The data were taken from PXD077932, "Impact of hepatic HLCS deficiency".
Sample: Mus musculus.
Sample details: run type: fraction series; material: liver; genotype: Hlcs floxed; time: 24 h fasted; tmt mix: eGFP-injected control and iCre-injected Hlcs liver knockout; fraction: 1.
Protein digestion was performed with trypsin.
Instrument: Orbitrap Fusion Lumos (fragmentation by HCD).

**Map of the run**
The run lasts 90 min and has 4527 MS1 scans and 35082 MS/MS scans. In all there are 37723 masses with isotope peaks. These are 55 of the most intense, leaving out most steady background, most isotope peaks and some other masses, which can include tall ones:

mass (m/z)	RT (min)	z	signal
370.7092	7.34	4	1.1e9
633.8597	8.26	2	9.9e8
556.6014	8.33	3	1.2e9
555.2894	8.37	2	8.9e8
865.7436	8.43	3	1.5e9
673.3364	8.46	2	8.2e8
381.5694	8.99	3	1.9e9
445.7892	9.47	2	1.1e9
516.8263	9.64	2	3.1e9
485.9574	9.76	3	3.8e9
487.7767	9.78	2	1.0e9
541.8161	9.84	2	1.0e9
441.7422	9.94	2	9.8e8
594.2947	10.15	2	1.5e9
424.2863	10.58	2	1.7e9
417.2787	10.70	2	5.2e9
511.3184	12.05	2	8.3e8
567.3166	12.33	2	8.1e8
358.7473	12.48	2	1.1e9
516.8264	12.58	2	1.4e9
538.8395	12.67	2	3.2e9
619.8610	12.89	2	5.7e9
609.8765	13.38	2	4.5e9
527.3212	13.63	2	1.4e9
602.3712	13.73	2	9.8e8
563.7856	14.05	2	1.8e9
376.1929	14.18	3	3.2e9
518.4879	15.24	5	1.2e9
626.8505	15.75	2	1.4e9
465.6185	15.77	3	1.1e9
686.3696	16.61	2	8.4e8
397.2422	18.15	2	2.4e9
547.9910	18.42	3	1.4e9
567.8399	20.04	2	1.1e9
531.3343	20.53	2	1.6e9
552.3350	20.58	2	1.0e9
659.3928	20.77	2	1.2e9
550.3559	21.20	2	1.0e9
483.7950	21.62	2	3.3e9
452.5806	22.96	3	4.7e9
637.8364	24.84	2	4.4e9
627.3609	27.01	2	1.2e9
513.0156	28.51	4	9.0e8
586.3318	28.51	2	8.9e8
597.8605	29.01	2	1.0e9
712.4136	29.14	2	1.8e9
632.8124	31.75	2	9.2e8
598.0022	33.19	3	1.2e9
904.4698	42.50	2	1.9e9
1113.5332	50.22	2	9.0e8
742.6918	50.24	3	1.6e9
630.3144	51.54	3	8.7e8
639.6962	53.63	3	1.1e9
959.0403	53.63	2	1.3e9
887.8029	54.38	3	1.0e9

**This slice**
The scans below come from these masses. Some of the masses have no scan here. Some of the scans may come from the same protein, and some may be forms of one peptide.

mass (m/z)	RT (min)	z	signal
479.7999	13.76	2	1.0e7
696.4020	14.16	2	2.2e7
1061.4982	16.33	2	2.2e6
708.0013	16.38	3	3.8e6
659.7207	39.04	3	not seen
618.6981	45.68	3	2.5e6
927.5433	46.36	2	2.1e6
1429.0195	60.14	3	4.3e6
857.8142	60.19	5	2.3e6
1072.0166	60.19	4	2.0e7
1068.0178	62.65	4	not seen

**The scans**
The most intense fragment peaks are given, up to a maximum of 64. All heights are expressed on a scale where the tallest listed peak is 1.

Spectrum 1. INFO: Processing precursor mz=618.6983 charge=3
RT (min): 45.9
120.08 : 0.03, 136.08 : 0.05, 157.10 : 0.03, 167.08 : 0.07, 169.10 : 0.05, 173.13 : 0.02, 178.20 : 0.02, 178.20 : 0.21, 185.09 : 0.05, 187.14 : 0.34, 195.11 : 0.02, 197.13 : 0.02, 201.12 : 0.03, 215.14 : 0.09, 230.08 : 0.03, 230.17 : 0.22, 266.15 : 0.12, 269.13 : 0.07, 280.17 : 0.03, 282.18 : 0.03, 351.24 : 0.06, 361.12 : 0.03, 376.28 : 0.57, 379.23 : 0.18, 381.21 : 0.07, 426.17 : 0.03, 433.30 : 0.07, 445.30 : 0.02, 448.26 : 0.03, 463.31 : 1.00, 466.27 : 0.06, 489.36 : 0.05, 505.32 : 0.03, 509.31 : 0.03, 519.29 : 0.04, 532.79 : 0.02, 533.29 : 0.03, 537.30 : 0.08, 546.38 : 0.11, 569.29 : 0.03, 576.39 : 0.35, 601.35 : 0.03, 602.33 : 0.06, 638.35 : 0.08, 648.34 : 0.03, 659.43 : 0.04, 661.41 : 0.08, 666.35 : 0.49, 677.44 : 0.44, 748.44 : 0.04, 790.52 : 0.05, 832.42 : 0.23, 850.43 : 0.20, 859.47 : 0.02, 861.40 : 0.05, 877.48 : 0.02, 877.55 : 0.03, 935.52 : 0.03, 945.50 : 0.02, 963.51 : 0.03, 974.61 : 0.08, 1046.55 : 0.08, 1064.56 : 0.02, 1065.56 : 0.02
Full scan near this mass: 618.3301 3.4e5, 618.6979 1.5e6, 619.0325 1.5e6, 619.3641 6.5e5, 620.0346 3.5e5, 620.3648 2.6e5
Likeliest peptide: TLPPAISAEPSITLSK(tmt) [0.99]
Peak identities:
120.08 : 0.03 none, 136.08 : 0.05 none, 157.10 : 0.03 PS-CO internal, 167.08 : 0.07 PS-H2O internal, 169.10 : 0.05 PA internal, 173.13 : 0.02 IS-CO internal, 178.20 : 0.02 none, 178.20 : 0.21 none, 185.09 : 0.05 PS internal, 187.14 : 0.34 a2, 195.11 : 0.02 PP internal, 197.13 : 0.02 b2-H2O, 201.12 : 0.03 IS internal, 215.14 : 0.09 b2, 230.08 : 0.03 none, 230.17 : 0.22 intact tag, 266.15 : 0.12 PPA internal, 269.13 : 0.07 none, 280.17 : 0.03 none, 282.18 : 0.03 PAI internal, 351.24 : 0.06 none, 361.12 : 0.03 none, 376.28 : 0.57 y1, 379.23 : 0.18 LPPA internal, 381.21 : 0.07 none, 426.17 : 0.03 none, 433.30 : 0.07 none, 445.30 : 0.02 y2-H2O, 448.26 : 0.03 none, 463.31 : 1.00 y2, 466.27 : 0.06 PPAIS internal, 489.36 : 0.05 none, 505.32 : 0.03 none, 509.31 : 0.03 none, 519.29 : 0.04 none, 532.79 : 0.02 none, 533.29 : 0.03 none, 537.30 : 0.08 PPAISA internal, 546.38 : 0.11 none, 569.29 : 0.03 PAISAE internal, 576.39 : 0.35 y3, 601.35 : 0.03 none, 602.33 : 0.06 none, 638.35 : 0.08 none, 648.34 : 0.03 none, 659.43 : 0.04 y4-H2O, 661.41 : 0.08 none, 666.35 : 0.49 none, 677.44 : 0.44 y4, 748.44 : 0.04 none, 790.52 : 0.05 y5, 832.42 : 0.23 none, 850.43 : 0.20 none, 859.47 : 0.02 none, 861.40 : 0.05 none, 877.48 : 0.02 none, 877.55 : 0.03 y6, 935.52 : 0.03 none, 945.50 : 0.02 none, 963.51 : 0.03 none, 974.61 : 0.08 y7, 1046.55 : 0.08 b11-H2O, 1064.56 : 0.02 b11, 1065.56 : 0.02 b11 M+1

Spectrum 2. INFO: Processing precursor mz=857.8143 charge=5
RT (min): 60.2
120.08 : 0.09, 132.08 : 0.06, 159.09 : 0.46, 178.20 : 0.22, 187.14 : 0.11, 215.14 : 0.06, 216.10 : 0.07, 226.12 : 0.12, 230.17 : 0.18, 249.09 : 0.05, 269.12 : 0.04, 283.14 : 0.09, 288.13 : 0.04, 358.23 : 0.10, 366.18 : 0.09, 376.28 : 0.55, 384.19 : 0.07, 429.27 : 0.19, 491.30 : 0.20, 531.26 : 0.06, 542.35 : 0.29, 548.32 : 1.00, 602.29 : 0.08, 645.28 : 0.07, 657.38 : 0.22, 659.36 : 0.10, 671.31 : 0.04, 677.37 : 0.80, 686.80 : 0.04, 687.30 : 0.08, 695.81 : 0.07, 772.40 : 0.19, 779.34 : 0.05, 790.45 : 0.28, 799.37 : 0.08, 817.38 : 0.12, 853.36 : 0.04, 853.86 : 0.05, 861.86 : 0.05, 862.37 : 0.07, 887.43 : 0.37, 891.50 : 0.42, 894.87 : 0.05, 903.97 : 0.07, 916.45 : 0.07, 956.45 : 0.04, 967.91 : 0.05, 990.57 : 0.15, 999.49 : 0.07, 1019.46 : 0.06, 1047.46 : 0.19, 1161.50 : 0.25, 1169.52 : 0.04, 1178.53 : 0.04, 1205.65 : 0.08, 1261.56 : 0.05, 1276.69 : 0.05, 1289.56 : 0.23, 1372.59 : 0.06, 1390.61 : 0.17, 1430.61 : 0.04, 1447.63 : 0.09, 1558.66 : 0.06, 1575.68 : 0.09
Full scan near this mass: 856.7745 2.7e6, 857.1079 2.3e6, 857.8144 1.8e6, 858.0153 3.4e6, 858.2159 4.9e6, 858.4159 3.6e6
Likeliest peptide: (tmt)-QAIDDDC(cam)NQTGQM(ox)TAGLLDWPQGTFASQVTLEGDK(tmt) [0.99]
Peak identities:
120.08 : 0.09 F immonium, 132.08 : 0.06 none, 159.09 : 0.46 W immonium, 178.20 : 0.22 none, 187.14 : 0.11 TL-CO internal, 215.14 : 0.06 TL internal, 216.10 : 0.07 SQ internal, 226.12 : 0.12 PQ internal, 230.17 : 0.18 intact tag, 249.09 : 0.05 M(ox)T internal, 269.12 : 0.04 none, 283.14 : 0.09 PQG internal, 288.13 : 0.04 none, 358.23 : 0.10 b1, 366.18 : 0.09 none, 376.28 : 0.55 y1, 384.19 : 0.07 PQGT internal, 429.27 : 0.19 b2, 491.30 : 0.20 y2, 531.26 : 0.06 PQGTF internal, 542.35 : 0.29 b3, 548.32 : 1.00 y3, 602.29 : 0.08 PQGTFA internal, 645.28 : 0.07 none, 657.38 : 0.22 b4, 659.36 : 0.10 y4-H2O, 671.31 : 0.04 none, 677.37 : 0.80 y4, 686.80 : 0.04 none, 687.30 : 0.08 none, 695.81 : 0.07 none, 772.40 : 0.19 b5, 779.34 : 0.05 none, 790.45 : 0.28 y5, 799.37 : 0.08 none, 817.38 : 0.12 none, 853.36 : 0.04 none, 853.86 : 0.05 none, 861.86 : 0.05 none, 862.37 : 0.07 none, 887.43 : 0.37 b6, 891.50 : 0.42 y6, 894.87 : 0.05 none, 903.97 : 0.07 y15²⁺, 916.45 : 0.07 none, 956.45 : 0.04 none, 967.91 : 0.05 none, 990.57 : 0.15 y7, 999.49 : 0.07 none, 1019.46 : 0.06 a7, 1047.46 : 0.19 b7, 1161.50 : 0.25 b8, 1169.52 : 0.04 none, 1178.53 : 0.04 none, 1205.65 : 0.08 y9, 1261.56 : 0.05 a9, 1276.69 : 0.05 y10, 1289.56 : 0.23 b9, 1372.59 : 0.06 b10-H2O, 1390.61 : 0.17 b10, 1430.61 : 0.04 b11-NH3, 1447.63 : 0.09 b11, 1558.66 : 0.06 b12-NH3, 1575.68 : 0.09 b12

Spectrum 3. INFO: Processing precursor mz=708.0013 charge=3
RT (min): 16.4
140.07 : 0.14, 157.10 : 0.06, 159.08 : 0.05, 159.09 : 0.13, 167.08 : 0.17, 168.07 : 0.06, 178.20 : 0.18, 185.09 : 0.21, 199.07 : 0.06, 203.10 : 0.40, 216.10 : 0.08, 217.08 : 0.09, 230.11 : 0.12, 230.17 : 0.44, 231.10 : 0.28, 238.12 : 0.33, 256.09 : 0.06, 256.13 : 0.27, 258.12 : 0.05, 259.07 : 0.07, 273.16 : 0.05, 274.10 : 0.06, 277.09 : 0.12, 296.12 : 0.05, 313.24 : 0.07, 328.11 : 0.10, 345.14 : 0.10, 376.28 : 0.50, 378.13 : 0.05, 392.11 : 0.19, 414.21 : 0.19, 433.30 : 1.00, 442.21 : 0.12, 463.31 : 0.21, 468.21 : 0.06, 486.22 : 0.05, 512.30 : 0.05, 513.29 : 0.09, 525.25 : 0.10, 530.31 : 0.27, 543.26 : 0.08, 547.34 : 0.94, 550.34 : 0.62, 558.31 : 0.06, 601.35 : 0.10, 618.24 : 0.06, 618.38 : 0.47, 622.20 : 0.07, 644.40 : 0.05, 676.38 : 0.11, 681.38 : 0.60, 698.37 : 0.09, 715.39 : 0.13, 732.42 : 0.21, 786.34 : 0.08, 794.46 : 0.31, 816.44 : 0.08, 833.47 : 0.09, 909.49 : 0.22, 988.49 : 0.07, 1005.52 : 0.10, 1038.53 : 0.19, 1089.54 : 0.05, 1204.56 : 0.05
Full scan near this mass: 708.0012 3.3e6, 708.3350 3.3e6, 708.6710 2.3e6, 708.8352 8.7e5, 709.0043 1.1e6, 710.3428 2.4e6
Likeliest peptide: TEPSAWTQDTGDTNANGK(tmt) [0.99]
Peak identities:
140.07 : 0.14 none, 157.10 : 0.06 PS-CO internal, 159.08 : 0.05 SA internal, 159.09 : 0.13 W immonium, 167.08 : 0.17 PS-H2O internal, 168.07 : 0.06 none, 178.20 : 0.18 none, 185.09 : 0.21 PS internal, 199.07 : 0.06 DT-H2O internal, 203.10 : 0.40 a2, 216.10 : 0.08 TN internal, 217.08 : 0.09 DT internal, 230.11 : 0.12 TQ internal, 230.17 : 0.44 intact tag, 231.10 : 0.28 b2, 238.12 : 0.33 PSA-H2O internal, 256.09 : 0.06 DTG-H2O internal, 256.13 : 0.27 PSA internal, 258.12 : 0.05 AW internal, 259.07 : 0.07 none, 273.16 : 0.05 none, 274.10 : 0.06 DTG internal, 277.09 : 0.12 none, 296.12 : 0.05 none, 313.24 : 0.07 none, 328.11 : 0.10 none, 345.14 : 0.10 TQD internal, 376.28 : 0.50 y1, 378.13 : 0.05 none, 392.11 : 0.19 none, 414.21 : 0.19 none, 433.30 : 1.00 y2, 442.21 : 0.12 PSAW internal, 463.31 : 0.21 none, 468.21 : 0.06 b5-H2O, 486.22 : 0.05 b5, 512.30 : 0.05 none, 513.29 : 0.09 none, 525.25 : 0.10 none, 530.31 : 0.27 y3-NH3, 543.26 : 0.08 PSAWT internal, 547.34 : 0.94 y3, 550.34 : 0.62 none, 558.31 : 0.06 none, 601.35 : 0.10 y4-NH3, 618.24 : 0.06 none, 618.38 : 0.47 y4, 622.20 : 0.07 none, 644.40 : 0.05 none, 676.38 : 0.11 none, 681.38 : 0.60 none, 698.37 : 0.09 none, 715.39 : 0.13 y5-NH3, 732.42 : 0.21 y5, 786.34 : 0.08 none, 794.46 : 0.31 none, 816.44 : 0.08 y6-NH3, 833.47 : 0.09 y6, 909.49 : 0.22 none, 988.49 : 0.07 y8-NH3, 1005.52 : 0.10 y8, 1038.53 : 0.19 none, 1089.54 : 0.05 y9-NH3, 1204.56 : 0.05 y10-NH3

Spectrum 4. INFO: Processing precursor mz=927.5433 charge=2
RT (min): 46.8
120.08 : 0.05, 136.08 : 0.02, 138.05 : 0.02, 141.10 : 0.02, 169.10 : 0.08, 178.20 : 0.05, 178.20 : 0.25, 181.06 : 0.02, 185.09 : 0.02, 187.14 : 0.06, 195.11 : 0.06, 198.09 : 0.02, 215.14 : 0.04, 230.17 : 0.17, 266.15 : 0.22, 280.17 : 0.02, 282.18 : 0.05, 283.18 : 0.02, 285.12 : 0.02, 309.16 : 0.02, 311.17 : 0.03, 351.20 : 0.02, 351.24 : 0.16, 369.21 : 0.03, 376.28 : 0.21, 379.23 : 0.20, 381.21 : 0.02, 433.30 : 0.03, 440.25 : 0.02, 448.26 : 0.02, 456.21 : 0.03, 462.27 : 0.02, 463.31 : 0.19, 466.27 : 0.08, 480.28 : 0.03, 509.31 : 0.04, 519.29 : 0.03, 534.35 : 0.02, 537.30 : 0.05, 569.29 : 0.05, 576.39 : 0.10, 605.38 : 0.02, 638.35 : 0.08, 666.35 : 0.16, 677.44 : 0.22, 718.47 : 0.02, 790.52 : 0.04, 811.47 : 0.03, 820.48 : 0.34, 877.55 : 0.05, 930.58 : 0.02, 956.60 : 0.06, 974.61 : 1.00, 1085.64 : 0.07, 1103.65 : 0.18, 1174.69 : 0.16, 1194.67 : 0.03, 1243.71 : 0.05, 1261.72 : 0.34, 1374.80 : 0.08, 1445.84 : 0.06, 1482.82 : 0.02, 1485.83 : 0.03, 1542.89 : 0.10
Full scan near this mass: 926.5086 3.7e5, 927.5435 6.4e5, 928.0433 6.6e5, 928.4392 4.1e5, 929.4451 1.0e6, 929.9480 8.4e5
Same neutral mass as scan 1, in a different charge state. The peaks in common include scan 1's b2, y1, y2, y3, y4, y5, y6 and y7.
Likeliest peptide: TLPPAISAEPSITLSK(tmt) [0.99]
Peak identities:
120.08 : 0.05 none, 136.08 : 0.02 none, 138.05 : 0.02 none, 141.10 : 0.02 PA-CO internal, 169.10 : 0.08 PA internal, 178.20 : 0.05 none, 178.20 : 0.25 none, 181.06 : 0.02 none, 185.09 : 0.02 PS internal, 187.14 : 0.06 a2, 195.11 : 0.06 PP internal, 198.09 : 0.02 none, 215.14 : 0.04 b2, 230.17 : 0.17 intact tag, 266.15 : 0.22 PPA internal, 280.17 : 0.02 none, 282.18 : 0.05 PAI internal, 283.18 : 0.02 none, 285.12 : 0.02 none, 309.16 : 0.02 none, 311.17 : 0.03 none, 351.20 : 0.02 none, 351.24 : 0.16 none, 369.21 : 0.03 PAIS internal, 376.28 : 0.21 y1, 379.23 : 0.20 LPPA internal, 381.21 : 0.02 none, 433.30 : 0.03 none, 440.25 : 0.02 PAISA internal, 448.26 : 0.02 none, 456.21 : 0.03 none, 462.27 : 0.02 b5-H2O, 463.31 : 0.19 y2, 466.27 : 0.08 PPAIS internal, 480.28 : 0.03 b5, 509.31 : 0.04 none, 519.29 : 0.03 none, 534.35 : 0.02 none, 537.30 : 0.05 PPAISA internal, 569.29 : 0.05 PAISAE internal, 576.39 : 0.10 y3, 605.38 : 0.02 none, 638.35 : 0.08 none, 666.35 : 0.16 none, 677.44 : 0.22 y4, 718.47 : 0.02 none, 790.52 : 0.04 y5, 811.47 : 0.03 y14-H2O²⁺, 820.48 : 0.34 y14²⁺, 877.55 : 0.05 y6, 930.58 : 0.02 none, 956.60 : 0.06 y7-H2O, 974.61 : 1.00 y7, 1085.64 : 0.07 y8-H2O, 1103.65 : 0.18 y8, 1174.69 : 0.16 y9, 1194.67 : 0.03 none, 1243.71 : 0.05 y10-H2O, 1261.72 : 0.34 y10, 1374.80 : 0.08 y11, 1445.84 : 0.06 y12, 1482.82 : 0.02 none, 1485.83 : 0.03 none, 1542.89 : 0.10 y13

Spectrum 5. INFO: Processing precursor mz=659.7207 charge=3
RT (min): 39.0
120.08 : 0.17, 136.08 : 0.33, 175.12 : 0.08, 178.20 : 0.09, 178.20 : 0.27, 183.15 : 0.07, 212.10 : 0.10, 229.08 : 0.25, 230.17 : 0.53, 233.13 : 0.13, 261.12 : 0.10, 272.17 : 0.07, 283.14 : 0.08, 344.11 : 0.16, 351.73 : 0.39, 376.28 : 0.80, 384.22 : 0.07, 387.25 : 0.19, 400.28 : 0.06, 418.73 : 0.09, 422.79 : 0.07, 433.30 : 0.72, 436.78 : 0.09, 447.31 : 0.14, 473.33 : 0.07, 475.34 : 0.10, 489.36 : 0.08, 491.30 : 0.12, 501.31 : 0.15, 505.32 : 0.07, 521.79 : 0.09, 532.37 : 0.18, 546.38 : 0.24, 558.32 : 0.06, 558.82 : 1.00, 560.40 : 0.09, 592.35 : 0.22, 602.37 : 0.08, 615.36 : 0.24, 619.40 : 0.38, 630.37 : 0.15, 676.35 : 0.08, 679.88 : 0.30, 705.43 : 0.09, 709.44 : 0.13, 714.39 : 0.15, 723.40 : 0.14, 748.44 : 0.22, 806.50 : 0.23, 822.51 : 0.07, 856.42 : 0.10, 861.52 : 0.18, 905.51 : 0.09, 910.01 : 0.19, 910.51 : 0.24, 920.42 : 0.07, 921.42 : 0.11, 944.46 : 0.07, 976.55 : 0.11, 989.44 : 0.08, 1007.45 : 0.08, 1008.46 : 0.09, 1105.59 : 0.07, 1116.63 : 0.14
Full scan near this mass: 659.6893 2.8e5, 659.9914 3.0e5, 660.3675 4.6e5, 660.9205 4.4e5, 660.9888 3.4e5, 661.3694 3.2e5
Likeliest peptide: (tmt)-K(tmt)DAVEDLESVGK(tmt) [0.99]
Peak identities:
120.08 : 0.17 none, 136.08 : 0.33 none, 175.12 : 0.08 none, 178.20 : 0.09 none, 178.20 : 0.27 none, 183.15 : 0.07 none, 212.10 : 0.10 none, 229.08 : 0.25 none, 230.17 : 0.53 intact tag, 233.13 : 0.13 none, 261.12 : 0.10 none, 272.17 : 0.07 none, 283.14 : 0.08 none, 344.11 : 0.16 none, 351.73 : 0.39 b2²⁺, 376.28 : 0.80 y1, 384.22 : 0.07 none, 387.25 : 0.19 b3²⁺, 400.28 : 0.06 none, 418.73 : 0.09 none, 422.79 : 0.07 none, 433.30 : 0.72 y2, 436.78 : 0.09 b4²⁺, 447.31 : 0.14 none, 473.33 : 0.07 none, 475.34 : 0.10 none, 489.36 : 0.08 none, 491.30 : 0.12 none, 501.31 : 0.15 b5²⁺, 505.32 : 0.07 none, 521.79 : 0.09 none, 532.37 : 0.18 y3, 546.38 : 0.24 none, 558.32 : 0.06 none, 558.82 : 1.00 b6²⁺, 560.40 : 0.09 none, 592.35 : 0.22 none, 602.37 : 0.08 y4-NH3, 615.36 : 0.24 b7²⁺, 619.40 : 0.38 y4, 630.37 : 0.15 none, 676.35 : 0.08 none, 679.88 : 0.30 b8²⁺, 705.43 : 0.09 none, 709.44 : 0.13 none, 714.39 : 0.15 b9-H2O²⁺, 723.40 : 0.14 b9²⁺, 748.44 : 0.22 y5, 806.50 : 0.23 none, 822.51 : 0.07 none, 856.42 : 0.10 none, 861.52 : 0.18 y6, 905.51 : 0.09 none, 910.01 : 0.19 none, 910.51 : 0.24 none, 920.42 : 0.07 none, 921.42 : 0.11 none, 944.46 : 0.07 none, 976.55 : 0.11 y7, 989.44 : 0.08 none, 1007.45 : 0.08 none, 1008.46 : 0.09 none, 1105.59 : 0.07 y8, 1116.63 : 0.14 b6

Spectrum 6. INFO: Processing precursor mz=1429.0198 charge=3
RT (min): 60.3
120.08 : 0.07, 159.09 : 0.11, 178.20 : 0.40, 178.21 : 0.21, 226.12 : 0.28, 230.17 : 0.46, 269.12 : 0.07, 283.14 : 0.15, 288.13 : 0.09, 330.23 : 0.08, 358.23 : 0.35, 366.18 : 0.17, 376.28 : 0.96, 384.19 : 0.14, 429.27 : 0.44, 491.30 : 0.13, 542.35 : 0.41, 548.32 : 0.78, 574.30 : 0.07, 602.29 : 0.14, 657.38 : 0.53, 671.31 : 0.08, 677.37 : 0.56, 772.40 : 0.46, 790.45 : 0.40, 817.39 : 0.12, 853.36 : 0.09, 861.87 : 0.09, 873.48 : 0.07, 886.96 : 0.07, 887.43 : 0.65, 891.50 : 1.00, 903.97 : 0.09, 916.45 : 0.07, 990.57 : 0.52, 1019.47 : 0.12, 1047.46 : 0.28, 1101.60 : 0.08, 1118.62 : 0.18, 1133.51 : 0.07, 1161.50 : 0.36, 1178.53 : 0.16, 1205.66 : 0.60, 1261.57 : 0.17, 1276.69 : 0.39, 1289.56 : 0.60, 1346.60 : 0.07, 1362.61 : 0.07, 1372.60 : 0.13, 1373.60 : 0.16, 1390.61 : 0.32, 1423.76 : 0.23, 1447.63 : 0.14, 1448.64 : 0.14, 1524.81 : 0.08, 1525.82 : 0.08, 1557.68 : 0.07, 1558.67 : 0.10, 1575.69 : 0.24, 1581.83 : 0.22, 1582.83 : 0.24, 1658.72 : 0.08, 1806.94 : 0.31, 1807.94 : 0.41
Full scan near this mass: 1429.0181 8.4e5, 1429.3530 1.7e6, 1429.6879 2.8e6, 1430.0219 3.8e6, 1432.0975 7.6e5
The same neutral mass as scan 2, at another charge and at about the same time. Recurring here: that scan's y3, y4, y5, y6, y7, y9, y10 and y15²⁺.
Likeliest peptide: (tmt)-QAIDDDC(cam)NQTGQM(ox)TAGLLDWPQGTFASQVTLEGDK(tmt) [0.99]
Peak identities:
120.08 : 0.07 F immonium, 159.09 : 0.11 W immonium, 178.20 : 0.40 none, 178.21 : 0.21 none, 226.12 : 0.28 PQ internal, 230.17 : 0.46 intact tag, 269.12 : 0.07 none, 283.14 : 0.15 PQG internal, 288.13 : 0.09 none, 330.23 : 0.08 a1, 358.23 : 0.35 b1, 366.18 : 0.17 none, 376.28 : 0.96 y1, 384.19 : 0.14 PQGT internal, 429.27 : 0.44 b2, 491.30 : 0.13 y2, 542.35 : 0.41 b3, 548.32 : 0.78 y3, 574.30 : 0.07 none, 602.29 : 0.14 PQGTFA internal, 657.38 : 0.53 b4, 671.31 : 0.08 none, 677.37 : 0.56 y4, 772.40 : 0.46 b5, 790.45 : 0.40 y5, 817.39 : 0.12 none, 853.36 : 0.09 none, 861.87 : 0.09 none, 873.48 : 0.07 y6-H2O, 886.96 : 0.07 none, 887.43 : 0.65 b6, 891.50 : 1.00 y6, 903.97 : 0.09 y15²⁺, 916.45 : 0.07 none, 990.57 : 0.52 y7, 1019.47 : 0.12 a7, 1047.46 : 0.28 b7, 1101.60 : 0.08 y8-NH3, 1118.62 : 0.18 y8, 1133.51 : 0.07 a8, 1161.50 : 0.36 b8, 1178.53 : 0.16 none, 1205.66 : 0.60 y9, 1261.57 : 0.17 a9, 1276.69 : 0.39 y10, 1289.56 : 0.60 b9, 1346.60 : 0.07 none, 1362.61 : 0.07 a10, 1372.60 : 0.13 b10-H2O, 1373.60 : 0.16 b10-H2O M+1, 1390.61 : 0.32 b10, 1423.76 : 0.23 y11, 1447.63 : 0.14 b11, 1448.64 : 0.14 b11 M+1, 1524.81 : 0.08 y12, 1525.82 : 0.08 y12 M+1, 1557.68 : 0.07 b12-H2O, 1558.67 : 0.10 b12-NH3, 1575.69 : 0.24 b12, 1581.83 : 0.22 y13, 1582.83 : 0.24 y13 M+1, 1658.72 : 0.08 b13-CH4SO, 1806.94 : 0.31 y15, 1807.94 : 0.41 y15 M+1

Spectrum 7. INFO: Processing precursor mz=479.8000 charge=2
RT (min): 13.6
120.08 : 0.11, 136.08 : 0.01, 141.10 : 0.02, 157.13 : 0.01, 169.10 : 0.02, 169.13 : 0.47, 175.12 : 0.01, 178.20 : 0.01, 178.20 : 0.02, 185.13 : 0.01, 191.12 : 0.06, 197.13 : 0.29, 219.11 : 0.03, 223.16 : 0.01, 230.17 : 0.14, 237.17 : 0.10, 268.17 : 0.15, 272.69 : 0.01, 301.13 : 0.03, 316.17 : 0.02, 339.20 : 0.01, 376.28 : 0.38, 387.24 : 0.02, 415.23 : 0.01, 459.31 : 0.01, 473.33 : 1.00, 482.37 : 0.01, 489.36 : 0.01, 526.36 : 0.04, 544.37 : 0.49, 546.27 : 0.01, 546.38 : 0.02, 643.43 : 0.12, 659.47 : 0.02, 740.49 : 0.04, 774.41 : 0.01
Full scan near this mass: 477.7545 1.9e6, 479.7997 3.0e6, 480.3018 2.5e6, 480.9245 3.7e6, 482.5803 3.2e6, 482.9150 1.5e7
Likeliest peptide: FAPVAPK(tmt) [0.98]
Peak identities:
120.08 : 0.11 F immonium, 136.08 : 0.01 none, 141.10 : 0.02 AP-CO internal, 157.13 : 0.01 none, 169.10 : 0.02 AP internal, 169.13 : 0.47 PV-CO internal, 175.12 : 0.01 none, 178.20 : 0.01 none, 178.20 : 0.02 none, 185.13 : 0.01 none, 191.12 : 0.06 a2, 197.13 : 0.29 PV internal, 219.11 : 0.03 b2, 223.16 : 0.01 none, 230.17 : 0.14 intact tag, 237.17 : 0.10 none, 268.17 : 0.15 APV internal, 272.69 : 0.01 none, 301.13 : 0.03 none, 316.17 : 0.02 b3, 339.20 : 0.01 APVA internal, 376.28 : 0.38 y1, 387.24 : 0.02 a4, 415.23 : 0.01 b4, 459.31 : 0.01 none, 473.33 : 1.00 y2, 482.37 : 0.01 none, 489.36 : 0.01 none, 526.36 : 0.04 y3-H2O, 544.37 : 0.49 y3, 546.27 : 0.01 none, 546.38 : 0.02 none, 643.43 : 0.12 y4, 659.47 : 0.02 none, 740.49 : 0.04 y5, 774.41 : 0.01 none

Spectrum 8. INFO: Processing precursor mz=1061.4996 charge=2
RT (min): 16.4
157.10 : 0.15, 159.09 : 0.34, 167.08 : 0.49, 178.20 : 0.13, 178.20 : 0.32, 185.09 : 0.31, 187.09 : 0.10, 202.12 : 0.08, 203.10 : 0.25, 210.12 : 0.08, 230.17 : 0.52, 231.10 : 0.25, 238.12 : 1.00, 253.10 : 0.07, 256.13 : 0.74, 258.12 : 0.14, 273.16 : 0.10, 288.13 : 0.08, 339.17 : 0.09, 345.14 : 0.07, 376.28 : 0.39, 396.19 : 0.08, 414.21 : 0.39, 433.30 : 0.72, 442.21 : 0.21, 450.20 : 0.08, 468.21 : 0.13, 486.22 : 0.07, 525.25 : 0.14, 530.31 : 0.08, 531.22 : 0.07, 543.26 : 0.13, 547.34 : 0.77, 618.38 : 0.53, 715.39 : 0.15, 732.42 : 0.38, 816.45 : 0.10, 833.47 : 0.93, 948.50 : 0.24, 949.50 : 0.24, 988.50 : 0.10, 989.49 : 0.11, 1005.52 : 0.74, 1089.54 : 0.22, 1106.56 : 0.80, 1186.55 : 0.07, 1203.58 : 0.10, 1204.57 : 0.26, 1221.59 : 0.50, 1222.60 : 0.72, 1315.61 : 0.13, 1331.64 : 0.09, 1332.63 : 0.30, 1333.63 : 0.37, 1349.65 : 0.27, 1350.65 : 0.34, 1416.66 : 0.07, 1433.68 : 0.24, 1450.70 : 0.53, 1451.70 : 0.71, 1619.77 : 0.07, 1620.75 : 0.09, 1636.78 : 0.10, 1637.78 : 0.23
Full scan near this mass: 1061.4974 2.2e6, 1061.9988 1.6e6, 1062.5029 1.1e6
The same neutral mass as scan 3, at another charge and at about the same time. The peaks in common include that scan's b5, y1, y2, y3, y4, y5, y6 and y8.
Likeliest peptide: TEPSAWTQDTGDTNANGK(tmt) [0.99]
Peak identities:
157.10 : 0.15 PS-CO internal, 159.09 : 0.34 W immonium, 167.08 : 0.49 PS-H2O internal, 178.20 : 0.13 none, 178.20 : 0.32 none, 185.09 : 0.31 PS internal, 187.09 : 0.10 none, 202.12 : 0.08 none, 203.10 : 0.25 a2, 210.12 : 0.08 none, 230.17 : 0.52 intact tag, 231.10 : 0.25 b2, 238.12 : 1.00 PSA-H2O internal, 253.10 : 0.07 none, 256.13 : 0.74 PSA internal, 258.12 : 0.14 AW internal, 273.16 : 0.10 none, 288.13 : 0.08 WT internal, 339.17 : 0.09 none, 345.14 : 0.07 TQD internal, 376.28 : 0.39 y1, 396.19 : 0.08 none, 414.21 : 0.39 none, 433.30 : 0.72 y2, 442.21 : 0.21 PSAW internal, 450.20 : 0.08 none, 468.21 : 0.13 b5-H2O, 486.22 : 0.07 b5, 525.25 : 0.14 none, 530.31 : 0.08 y3-NH3, 531.22 : 0.07 WTQD internal, 543.26 : 0.13 PSAWT internal, 547.34 : 0.77 y3, 618.38 : 0.53 y4, 715.39 : 0.15 y5-NH3, 732.42 : 0.38 y5, 816.45 : 0.10 y6-NH3, 833.47 : 0.93 y6, 948.50 : 0.24 y7, 949.50 : 0.24 y7 M+1, 988.50 : 0.10 y8-NH3, 989.49 : 0.11 y8-NH3 M+1, 1005.52 : 0.74 y8, 1089.54 : 0.22 y9-NH3, 1106.56 : 0.80 y9, 1186.55 : 0.07 none, 1203.58 : 0.10 y10-H2O, 1204.57 : 0.26 y10-NH3, 1221.59 : 0.50 y10, 1222.60 : 0.72 y10 M+1, 1315.61 : 0.13 none, 1331.64 : 0.09 y11-H2O, 1332.63 : 0.30 y11-NH3, 1333.63 : 0.37 y11-NH3 M+1, 1349.65 : 0.27 y11, 1350.65 : 0.34 y11 M+1, 1416.66 : 0.07 none, 1433.68 : 0.24 y12-NH3, 1450.70 : 0.53 y12, 1451.70 : 0.71 y12 M+1, 1619.77 : 0.07 none, 1620.75 : 0.09 none, 1636.78 : 0.10 y13, 1637.78 : 0.23 none

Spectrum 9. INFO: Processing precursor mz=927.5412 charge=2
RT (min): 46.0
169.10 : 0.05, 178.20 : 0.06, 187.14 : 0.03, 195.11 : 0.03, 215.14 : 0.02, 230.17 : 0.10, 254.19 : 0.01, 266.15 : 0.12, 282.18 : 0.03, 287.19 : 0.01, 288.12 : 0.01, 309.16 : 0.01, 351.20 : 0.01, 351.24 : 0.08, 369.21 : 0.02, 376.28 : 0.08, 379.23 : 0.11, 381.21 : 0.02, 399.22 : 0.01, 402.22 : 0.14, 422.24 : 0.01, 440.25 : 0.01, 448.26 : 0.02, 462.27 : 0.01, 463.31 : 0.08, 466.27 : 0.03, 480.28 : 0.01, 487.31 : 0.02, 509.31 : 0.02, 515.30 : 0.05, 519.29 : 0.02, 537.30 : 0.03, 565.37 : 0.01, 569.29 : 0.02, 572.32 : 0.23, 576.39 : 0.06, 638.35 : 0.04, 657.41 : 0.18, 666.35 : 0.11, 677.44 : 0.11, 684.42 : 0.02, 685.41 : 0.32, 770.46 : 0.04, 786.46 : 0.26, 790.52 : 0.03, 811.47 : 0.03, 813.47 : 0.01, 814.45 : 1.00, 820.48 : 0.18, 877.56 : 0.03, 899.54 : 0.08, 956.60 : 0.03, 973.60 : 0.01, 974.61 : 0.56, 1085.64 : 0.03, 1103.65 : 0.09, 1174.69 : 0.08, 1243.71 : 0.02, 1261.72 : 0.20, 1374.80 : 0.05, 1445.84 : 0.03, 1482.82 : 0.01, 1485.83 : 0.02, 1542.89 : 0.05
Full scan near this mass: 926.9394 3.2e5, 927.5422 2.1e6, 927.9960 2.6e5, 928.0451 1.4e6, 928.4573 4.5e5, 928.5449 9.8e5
Same precursor as scan 4. Shared peaks include scan 4's y7, y8, y9, y10, y11, y12, y13 and y14²⁺.
Likeliest peptide: TLPPAISAEPSITLSK(tmt) [0.99]
Peak identities:
169.10 : 0.05 none, 178.20 : 0.06 none, 187.14 : 0.03 a2, 195.11 : 0.03 none, 215.14 : 0.02 b2, 230.17 : 0.10 intact tag, 254.19 : 0.01 none, 266.15 : 0.12 PPA internal, 282.18 : 0.03 PAI internal, 287.19 : 0.01 none, 288.12 : 0.01 SAE internal, 309.16 : 0.01 none, 351.20 : 0.01 none, 351.24 : 0.08 none, 369.21 : 0.02 PAIS internal, 376.28 : 0.08 y1, 379.23 : 0.11 LPPA internal, 381.21 : 0.02 none, 399.22 : 0.01 PSIT internal, 402.22 : 0.14 none, 422.24 : 0.01 none, 440.25 : 0.01 PAISA internal, 448.26 : 0.02 none, 462.27 : 0.01 b5-H2O, 463.31 : 0.08 y2, 466.27 : 0.03 PPAIS internal, 480.28 : 0.01 b5, 487.31 : 0.02 none, 509.31 : 0.02 none, 515.30 : 0.05 none, 519.29 : 0.02 none, 537.30 : 0.03 PPAISA internal, 565.37 : 0.01 none, 569.29 : 0.02 PAISAE internal, 572.32 : 0.23 none, 576.39 : 0.06 y3, 638.35 : 0.04 none, 657.41 : 0.18 none, 666.35 : 0.11 none, 677.44 : 0.11 y4, 684.42 : 0.02 none, 685.41 : 0.32 none, 770.46 : 0.04 none, 786.46 : 0.26 none, 790.52 : 0.03 y5, 811.47 : 0.03 y14-H2O²⁺, 813.47 : 0.01 none, 814.45 : 1.00 none, 820.48 : 0.18 y14²⁺, 877.56 : 0.03 y6, 899.54 : 0.08 none, 956.60 : 0.03 y7-H2O, 973.60 : 0.01 none, 974.61 : 0.56 y7, 1085.64 : 0.03 y8-H2O, 1103.65 : 0.09 y8, 1174.69 : 0.08 y9, 1243.71 : 0.02 y10-H2O, 1261.72 : 0.20 y10, 1374.80 : 0.05 y11, 1445.84 : 0.03 y12, 1482.82 : 0.01 none, 1485.83 : 0.02 none, 1542.89 : 0.05 y13

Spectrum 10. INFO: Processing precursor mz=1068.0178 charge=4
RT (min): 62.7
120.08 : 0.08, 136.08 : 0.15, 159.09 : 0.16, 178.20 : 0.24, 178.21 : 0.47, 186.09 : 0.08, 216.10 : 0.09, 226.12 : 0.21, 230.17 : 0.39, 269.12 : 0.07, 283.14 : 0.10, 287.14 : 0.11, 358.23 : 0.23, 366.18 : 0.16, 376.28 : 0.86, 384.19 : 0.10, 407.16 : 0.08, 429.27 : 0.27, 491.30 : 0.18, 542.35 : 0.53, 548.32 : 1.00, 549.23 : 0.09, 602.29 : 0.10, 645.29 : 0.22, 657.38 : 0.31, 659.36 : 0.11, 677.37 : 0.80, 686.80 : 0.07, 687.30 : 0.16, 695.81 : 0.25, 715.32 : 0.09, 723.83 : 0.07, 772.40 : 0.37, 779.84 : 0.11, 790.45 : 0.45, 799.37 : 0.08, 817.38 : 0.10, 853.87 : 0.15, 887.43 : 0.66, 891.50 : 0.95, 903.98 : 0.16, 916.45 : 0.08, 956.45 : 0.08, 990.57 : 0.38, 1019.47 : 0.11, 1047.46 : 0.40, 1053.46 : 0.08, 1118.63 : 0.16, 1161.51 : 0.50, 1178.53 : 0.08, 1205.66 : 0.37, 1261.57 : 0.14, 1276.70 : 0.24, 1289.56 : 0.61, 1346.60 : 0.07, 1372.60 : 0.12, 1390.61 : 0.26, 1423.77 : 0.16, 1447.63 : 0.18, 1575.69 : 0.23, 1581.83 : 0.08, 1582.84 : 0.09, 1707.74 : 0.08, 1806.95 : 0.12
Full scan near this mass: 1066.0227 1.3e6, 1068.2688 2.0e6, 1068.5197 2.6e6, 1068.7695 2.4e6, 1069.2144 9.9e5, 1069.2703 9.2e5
Relative to scan 2, this peptide measures about 15.99 Da lighter. Recurring here: that scan's y3, y4, y5, y6, y7, y9, y10 and y15²⁺.
Likeliest peptide: (tmt)-QAIDDDC(cam)NQTGQMTAGLLDWPQGTFASQVTLEGDK(tmt) [0.99]
Peak identities:
120.08 : 0.08 F immonium, 136.08 : 0.15 none, 159.09 : 0.16 W immonium, 178.20 : 0.24 none, 178.21 : 0.47 none, 186.09 : 0.08 GQ internal, 216.10 : 0.09 SQ internal, 226.12 : 0.21 PQ internal, 230.17 : 0.39 intact tag, 269.12 : 0.07 QTG-H2O internal, 283.14 : 0.10 PQG internal, 287.14 : 0.11 QTG internal, 358.23 : 0.23 b1, 366.18 : 0.16 none, 376.28 : 0.86 y1, 384.19 : 0.10 PQGT internal, 407.16 : 0.08 none, 429.27 : 0.27 b2, 491.30 : 0.18 y2, 542.35 : 0.53 b3, 548.32 : 1.00 y3, 549.23 : 0.09 none, 602.29 : 0.10 PQGTFA internal, 645.29 : 0.22 none, 657.38 : 0.31 b4, 659.36 : 0.11 y4-H2O, 677.37 : 0.80 y4, 686.80 : 0.07 none, 687.30 : 0.16 none, 695.81 : 0.25 none, 715.32 : 0.09 none, 723.83 : 0.07 none, 772.40 : 0.37 b5, 779.84 : 0.11 none, 790.45 : 0.45 y5, 799.37 : 0.08 none, 817.38 : 0.10 none, 853.87 : 0.15 none, 887.43 : 0.66 b6, 891.50 : 0.95 y6, 903.98 : 0.16 y15²⁺, 916.45 : 0.08 none, 956.45 : 0.08 none, 990.57 : 0.38 y7, 1019.47 : 0.11 a7, 1047.46 : 0.40 b7, 1053.46 : 0.08 none, 1118.63 : 0.16 y8, 1161.51 : 0.50 b8, 1178.53 : 0.08 none, 1205.66 : 0.37 y9, 1261.57 : 0.14 a9, 1276.70 : 0.24 y10, 1289.56 : 0.61 b9, 1346.60 : 0.07 none, 1372.60 : 0.12 b10-H2O, 1390.61 : 0.26 b10, 1423.77 : 0.16 y11, 1447.63 : 0.18 b11, 1575.69 : 0.23 b12, 1581.83 : 0.08 y13, 1582.84 : 0.09 y13 M+1, 1707.74 : 0.08 none, 1806.95 : 0.12 y15

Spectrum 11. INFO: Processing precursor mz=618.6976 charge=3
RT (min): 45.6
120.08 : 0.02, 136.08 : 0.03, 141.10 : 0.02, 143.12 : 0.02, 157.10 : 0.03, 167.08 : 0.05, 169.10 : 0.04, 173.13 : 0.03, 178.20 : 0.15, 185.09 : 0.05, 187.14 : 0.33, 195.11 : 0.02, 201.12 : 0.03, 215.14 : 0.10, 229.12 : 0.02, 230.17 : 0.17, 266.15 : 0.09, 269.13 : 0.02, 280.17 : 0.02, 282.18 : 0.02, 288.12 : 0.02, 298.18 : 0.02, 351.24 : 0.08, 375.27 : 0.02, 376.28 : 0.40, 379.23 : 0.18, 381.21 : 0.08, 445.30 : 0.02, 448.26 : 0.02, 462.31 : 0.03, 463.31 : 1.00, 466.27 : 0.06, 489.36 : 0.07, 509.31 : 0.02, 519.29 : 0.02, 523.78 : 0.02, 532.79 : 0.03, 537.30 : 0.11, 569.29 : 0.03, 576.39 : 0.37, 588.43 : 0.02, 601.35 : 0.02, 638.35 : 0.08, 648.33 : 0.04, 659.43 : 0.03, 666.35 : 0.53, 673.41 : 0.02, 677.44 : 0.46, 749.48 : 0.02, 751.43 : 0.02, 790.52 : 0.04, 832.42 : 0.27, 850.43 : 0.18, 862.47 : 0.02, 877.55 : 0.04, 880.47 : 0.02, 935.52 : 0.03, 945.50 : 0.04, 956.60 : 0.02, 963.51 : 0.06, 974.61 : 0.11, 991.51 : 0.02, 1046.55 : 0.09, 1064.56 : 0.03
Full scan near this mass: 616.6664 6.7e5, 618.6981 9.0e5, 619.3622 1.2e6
The same neutral mass as scan 4, at another charge. The peaks in common include that scan's b2, y1, y2, y3, y4, y5, y6 and y7.
Likeliest peptide: TLPPAISAEPSITLSK(tmt) [0.99]
Peak identities:
120.08 : 0.02 none, 136.08 : 0.03 none, 141.10 : 0.02 PA-CO internal, 143.12 : 0.02 none, 157.10 : 0.03 PS-CO internal, 167.08 : 0.05 PS-H2O internal, 169.10 : 0.04 PA internal, 173.13 : 0.03 IS-CO internal, 178.20 : 0.15 none, 185.09 : 0.05 PS internal, 187.14 : 0.33 a2, 195.11 : 0.02 PP internal, 201.12 : 0.03 IS internal, 215.14 : 0.10 b2, 229.12 : 0.02 none, 230.17 : 0.17 intact tag, 266.15 : 0.09 PPA internal, 269.13 : 0.02 none, 280.17 : 0.02 PSI-H2O internal, 282.18 : 0.02 PAI internal, 288.12 : 0.02 SAE internal, 298.18 : 0.02 PSI internal, 351.24 : 0.08 none, 375.27 : 0.02 none, 376.28 : 0.40 y1, 379.23 : 0.18 LPPA internal, 381.21 : 0.08 none, 445.30 : 0.02 y2-H2O, 448.26 : 0.02 none, 462.31 : 0.03 none, 463.31 : 1.00 y2, 466.27 : 0.06 PPAIS internal, 489.36 : 0.07 none, 509.31 : 0.02 none, 519.29 : 0.02 none, 523.78 : 0.02 none, 532.79 : 0.03 none, 537.30 : 0.11 PPAISA internal, 569.29 : 0.03 PAISAE internal, 576.39 : 0.37 y3, 588.43 : 0.02 none, 601.35 : 0.02 none, 638.35 : 0.08 none, 648.33 : 0.04 none, 659.43 : 0.03 y4-H2O, 666.35 : 0.53 none, 673.41 : 0.02 none, 677.44 : 0.46 y4, 749.48 : 0.02 none, 751.43 : 0.02 b8, 790.52 : 0.04 y5, 832.42 : 0.27 none, 850.43 : 0.18 none, 862.47 : 0.02 b9-H2O, 877.55 : 0.04 y6, 880.47 : 0.02 b9, 935.52 : 0.03 none, 945.50 : 0.04 none, 956.60 : 0.02 y7-H2O, 963.51 : 0.06 none, 974.61 : 0.11 y7, 991.51 : 0.02 none, 1046.55 : 0.09 b11-H2O, 1064.56 : 0.03 b11

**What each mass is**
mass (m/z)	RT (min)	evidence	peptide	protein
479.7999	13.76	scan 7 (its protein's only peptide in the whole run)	FAPVAPK(tmt)	Zyx (rests on one peptide)
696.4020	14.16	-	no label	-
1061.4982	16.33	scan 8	TEPSAWTQDTGDTNANGK(tmt)	Mtdh
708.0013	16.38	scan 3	TEPSAWTQDTGDTNANGK(tmt)	Mtdh
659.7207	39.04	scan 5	(tmt)-K(tmt)DAVEDLESVGK(tmt)	DCD of Homo sapiens, a contaminant
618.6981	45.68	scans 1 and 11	TLPPAISAEPSITLSK(tmt)	Mtdh
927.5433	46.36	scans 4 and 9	TLPPAISAEPSITLSK(tmt)	Mtdh
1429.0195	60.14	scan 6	(tmt)-QAIDDDC(cam)NQTGQM(ox)TAGLLDWPQGTFASQVTLEGDK(tmt)	Etfb
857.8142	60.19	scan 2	(tmt)-QAIDDDC(cam)NQTGQM(ox)TAGLLDWPQGTFASQVTLEGDK(tmt)	Etfb
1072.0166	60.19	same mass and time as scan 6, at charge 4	(tmt)-QAIDDDC(cam)NQTGQM(ox)TAGLLDWPQGTFASQVTLEGDK(tmt)	Etfb
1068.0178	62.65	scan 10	(tmt)-QAIDDDC(cam)NQTGQMTAGLLDWPQGTFASQVTLEGDK(tmt)	Etfb

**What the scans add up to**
- Scans 1, 3, 4, 8, 9 and 11: 2 peptides of Protein LYRIC (Mtdh, Q80WJ7). These scans cover residues 314-331 and 508-523 of its 579 residues.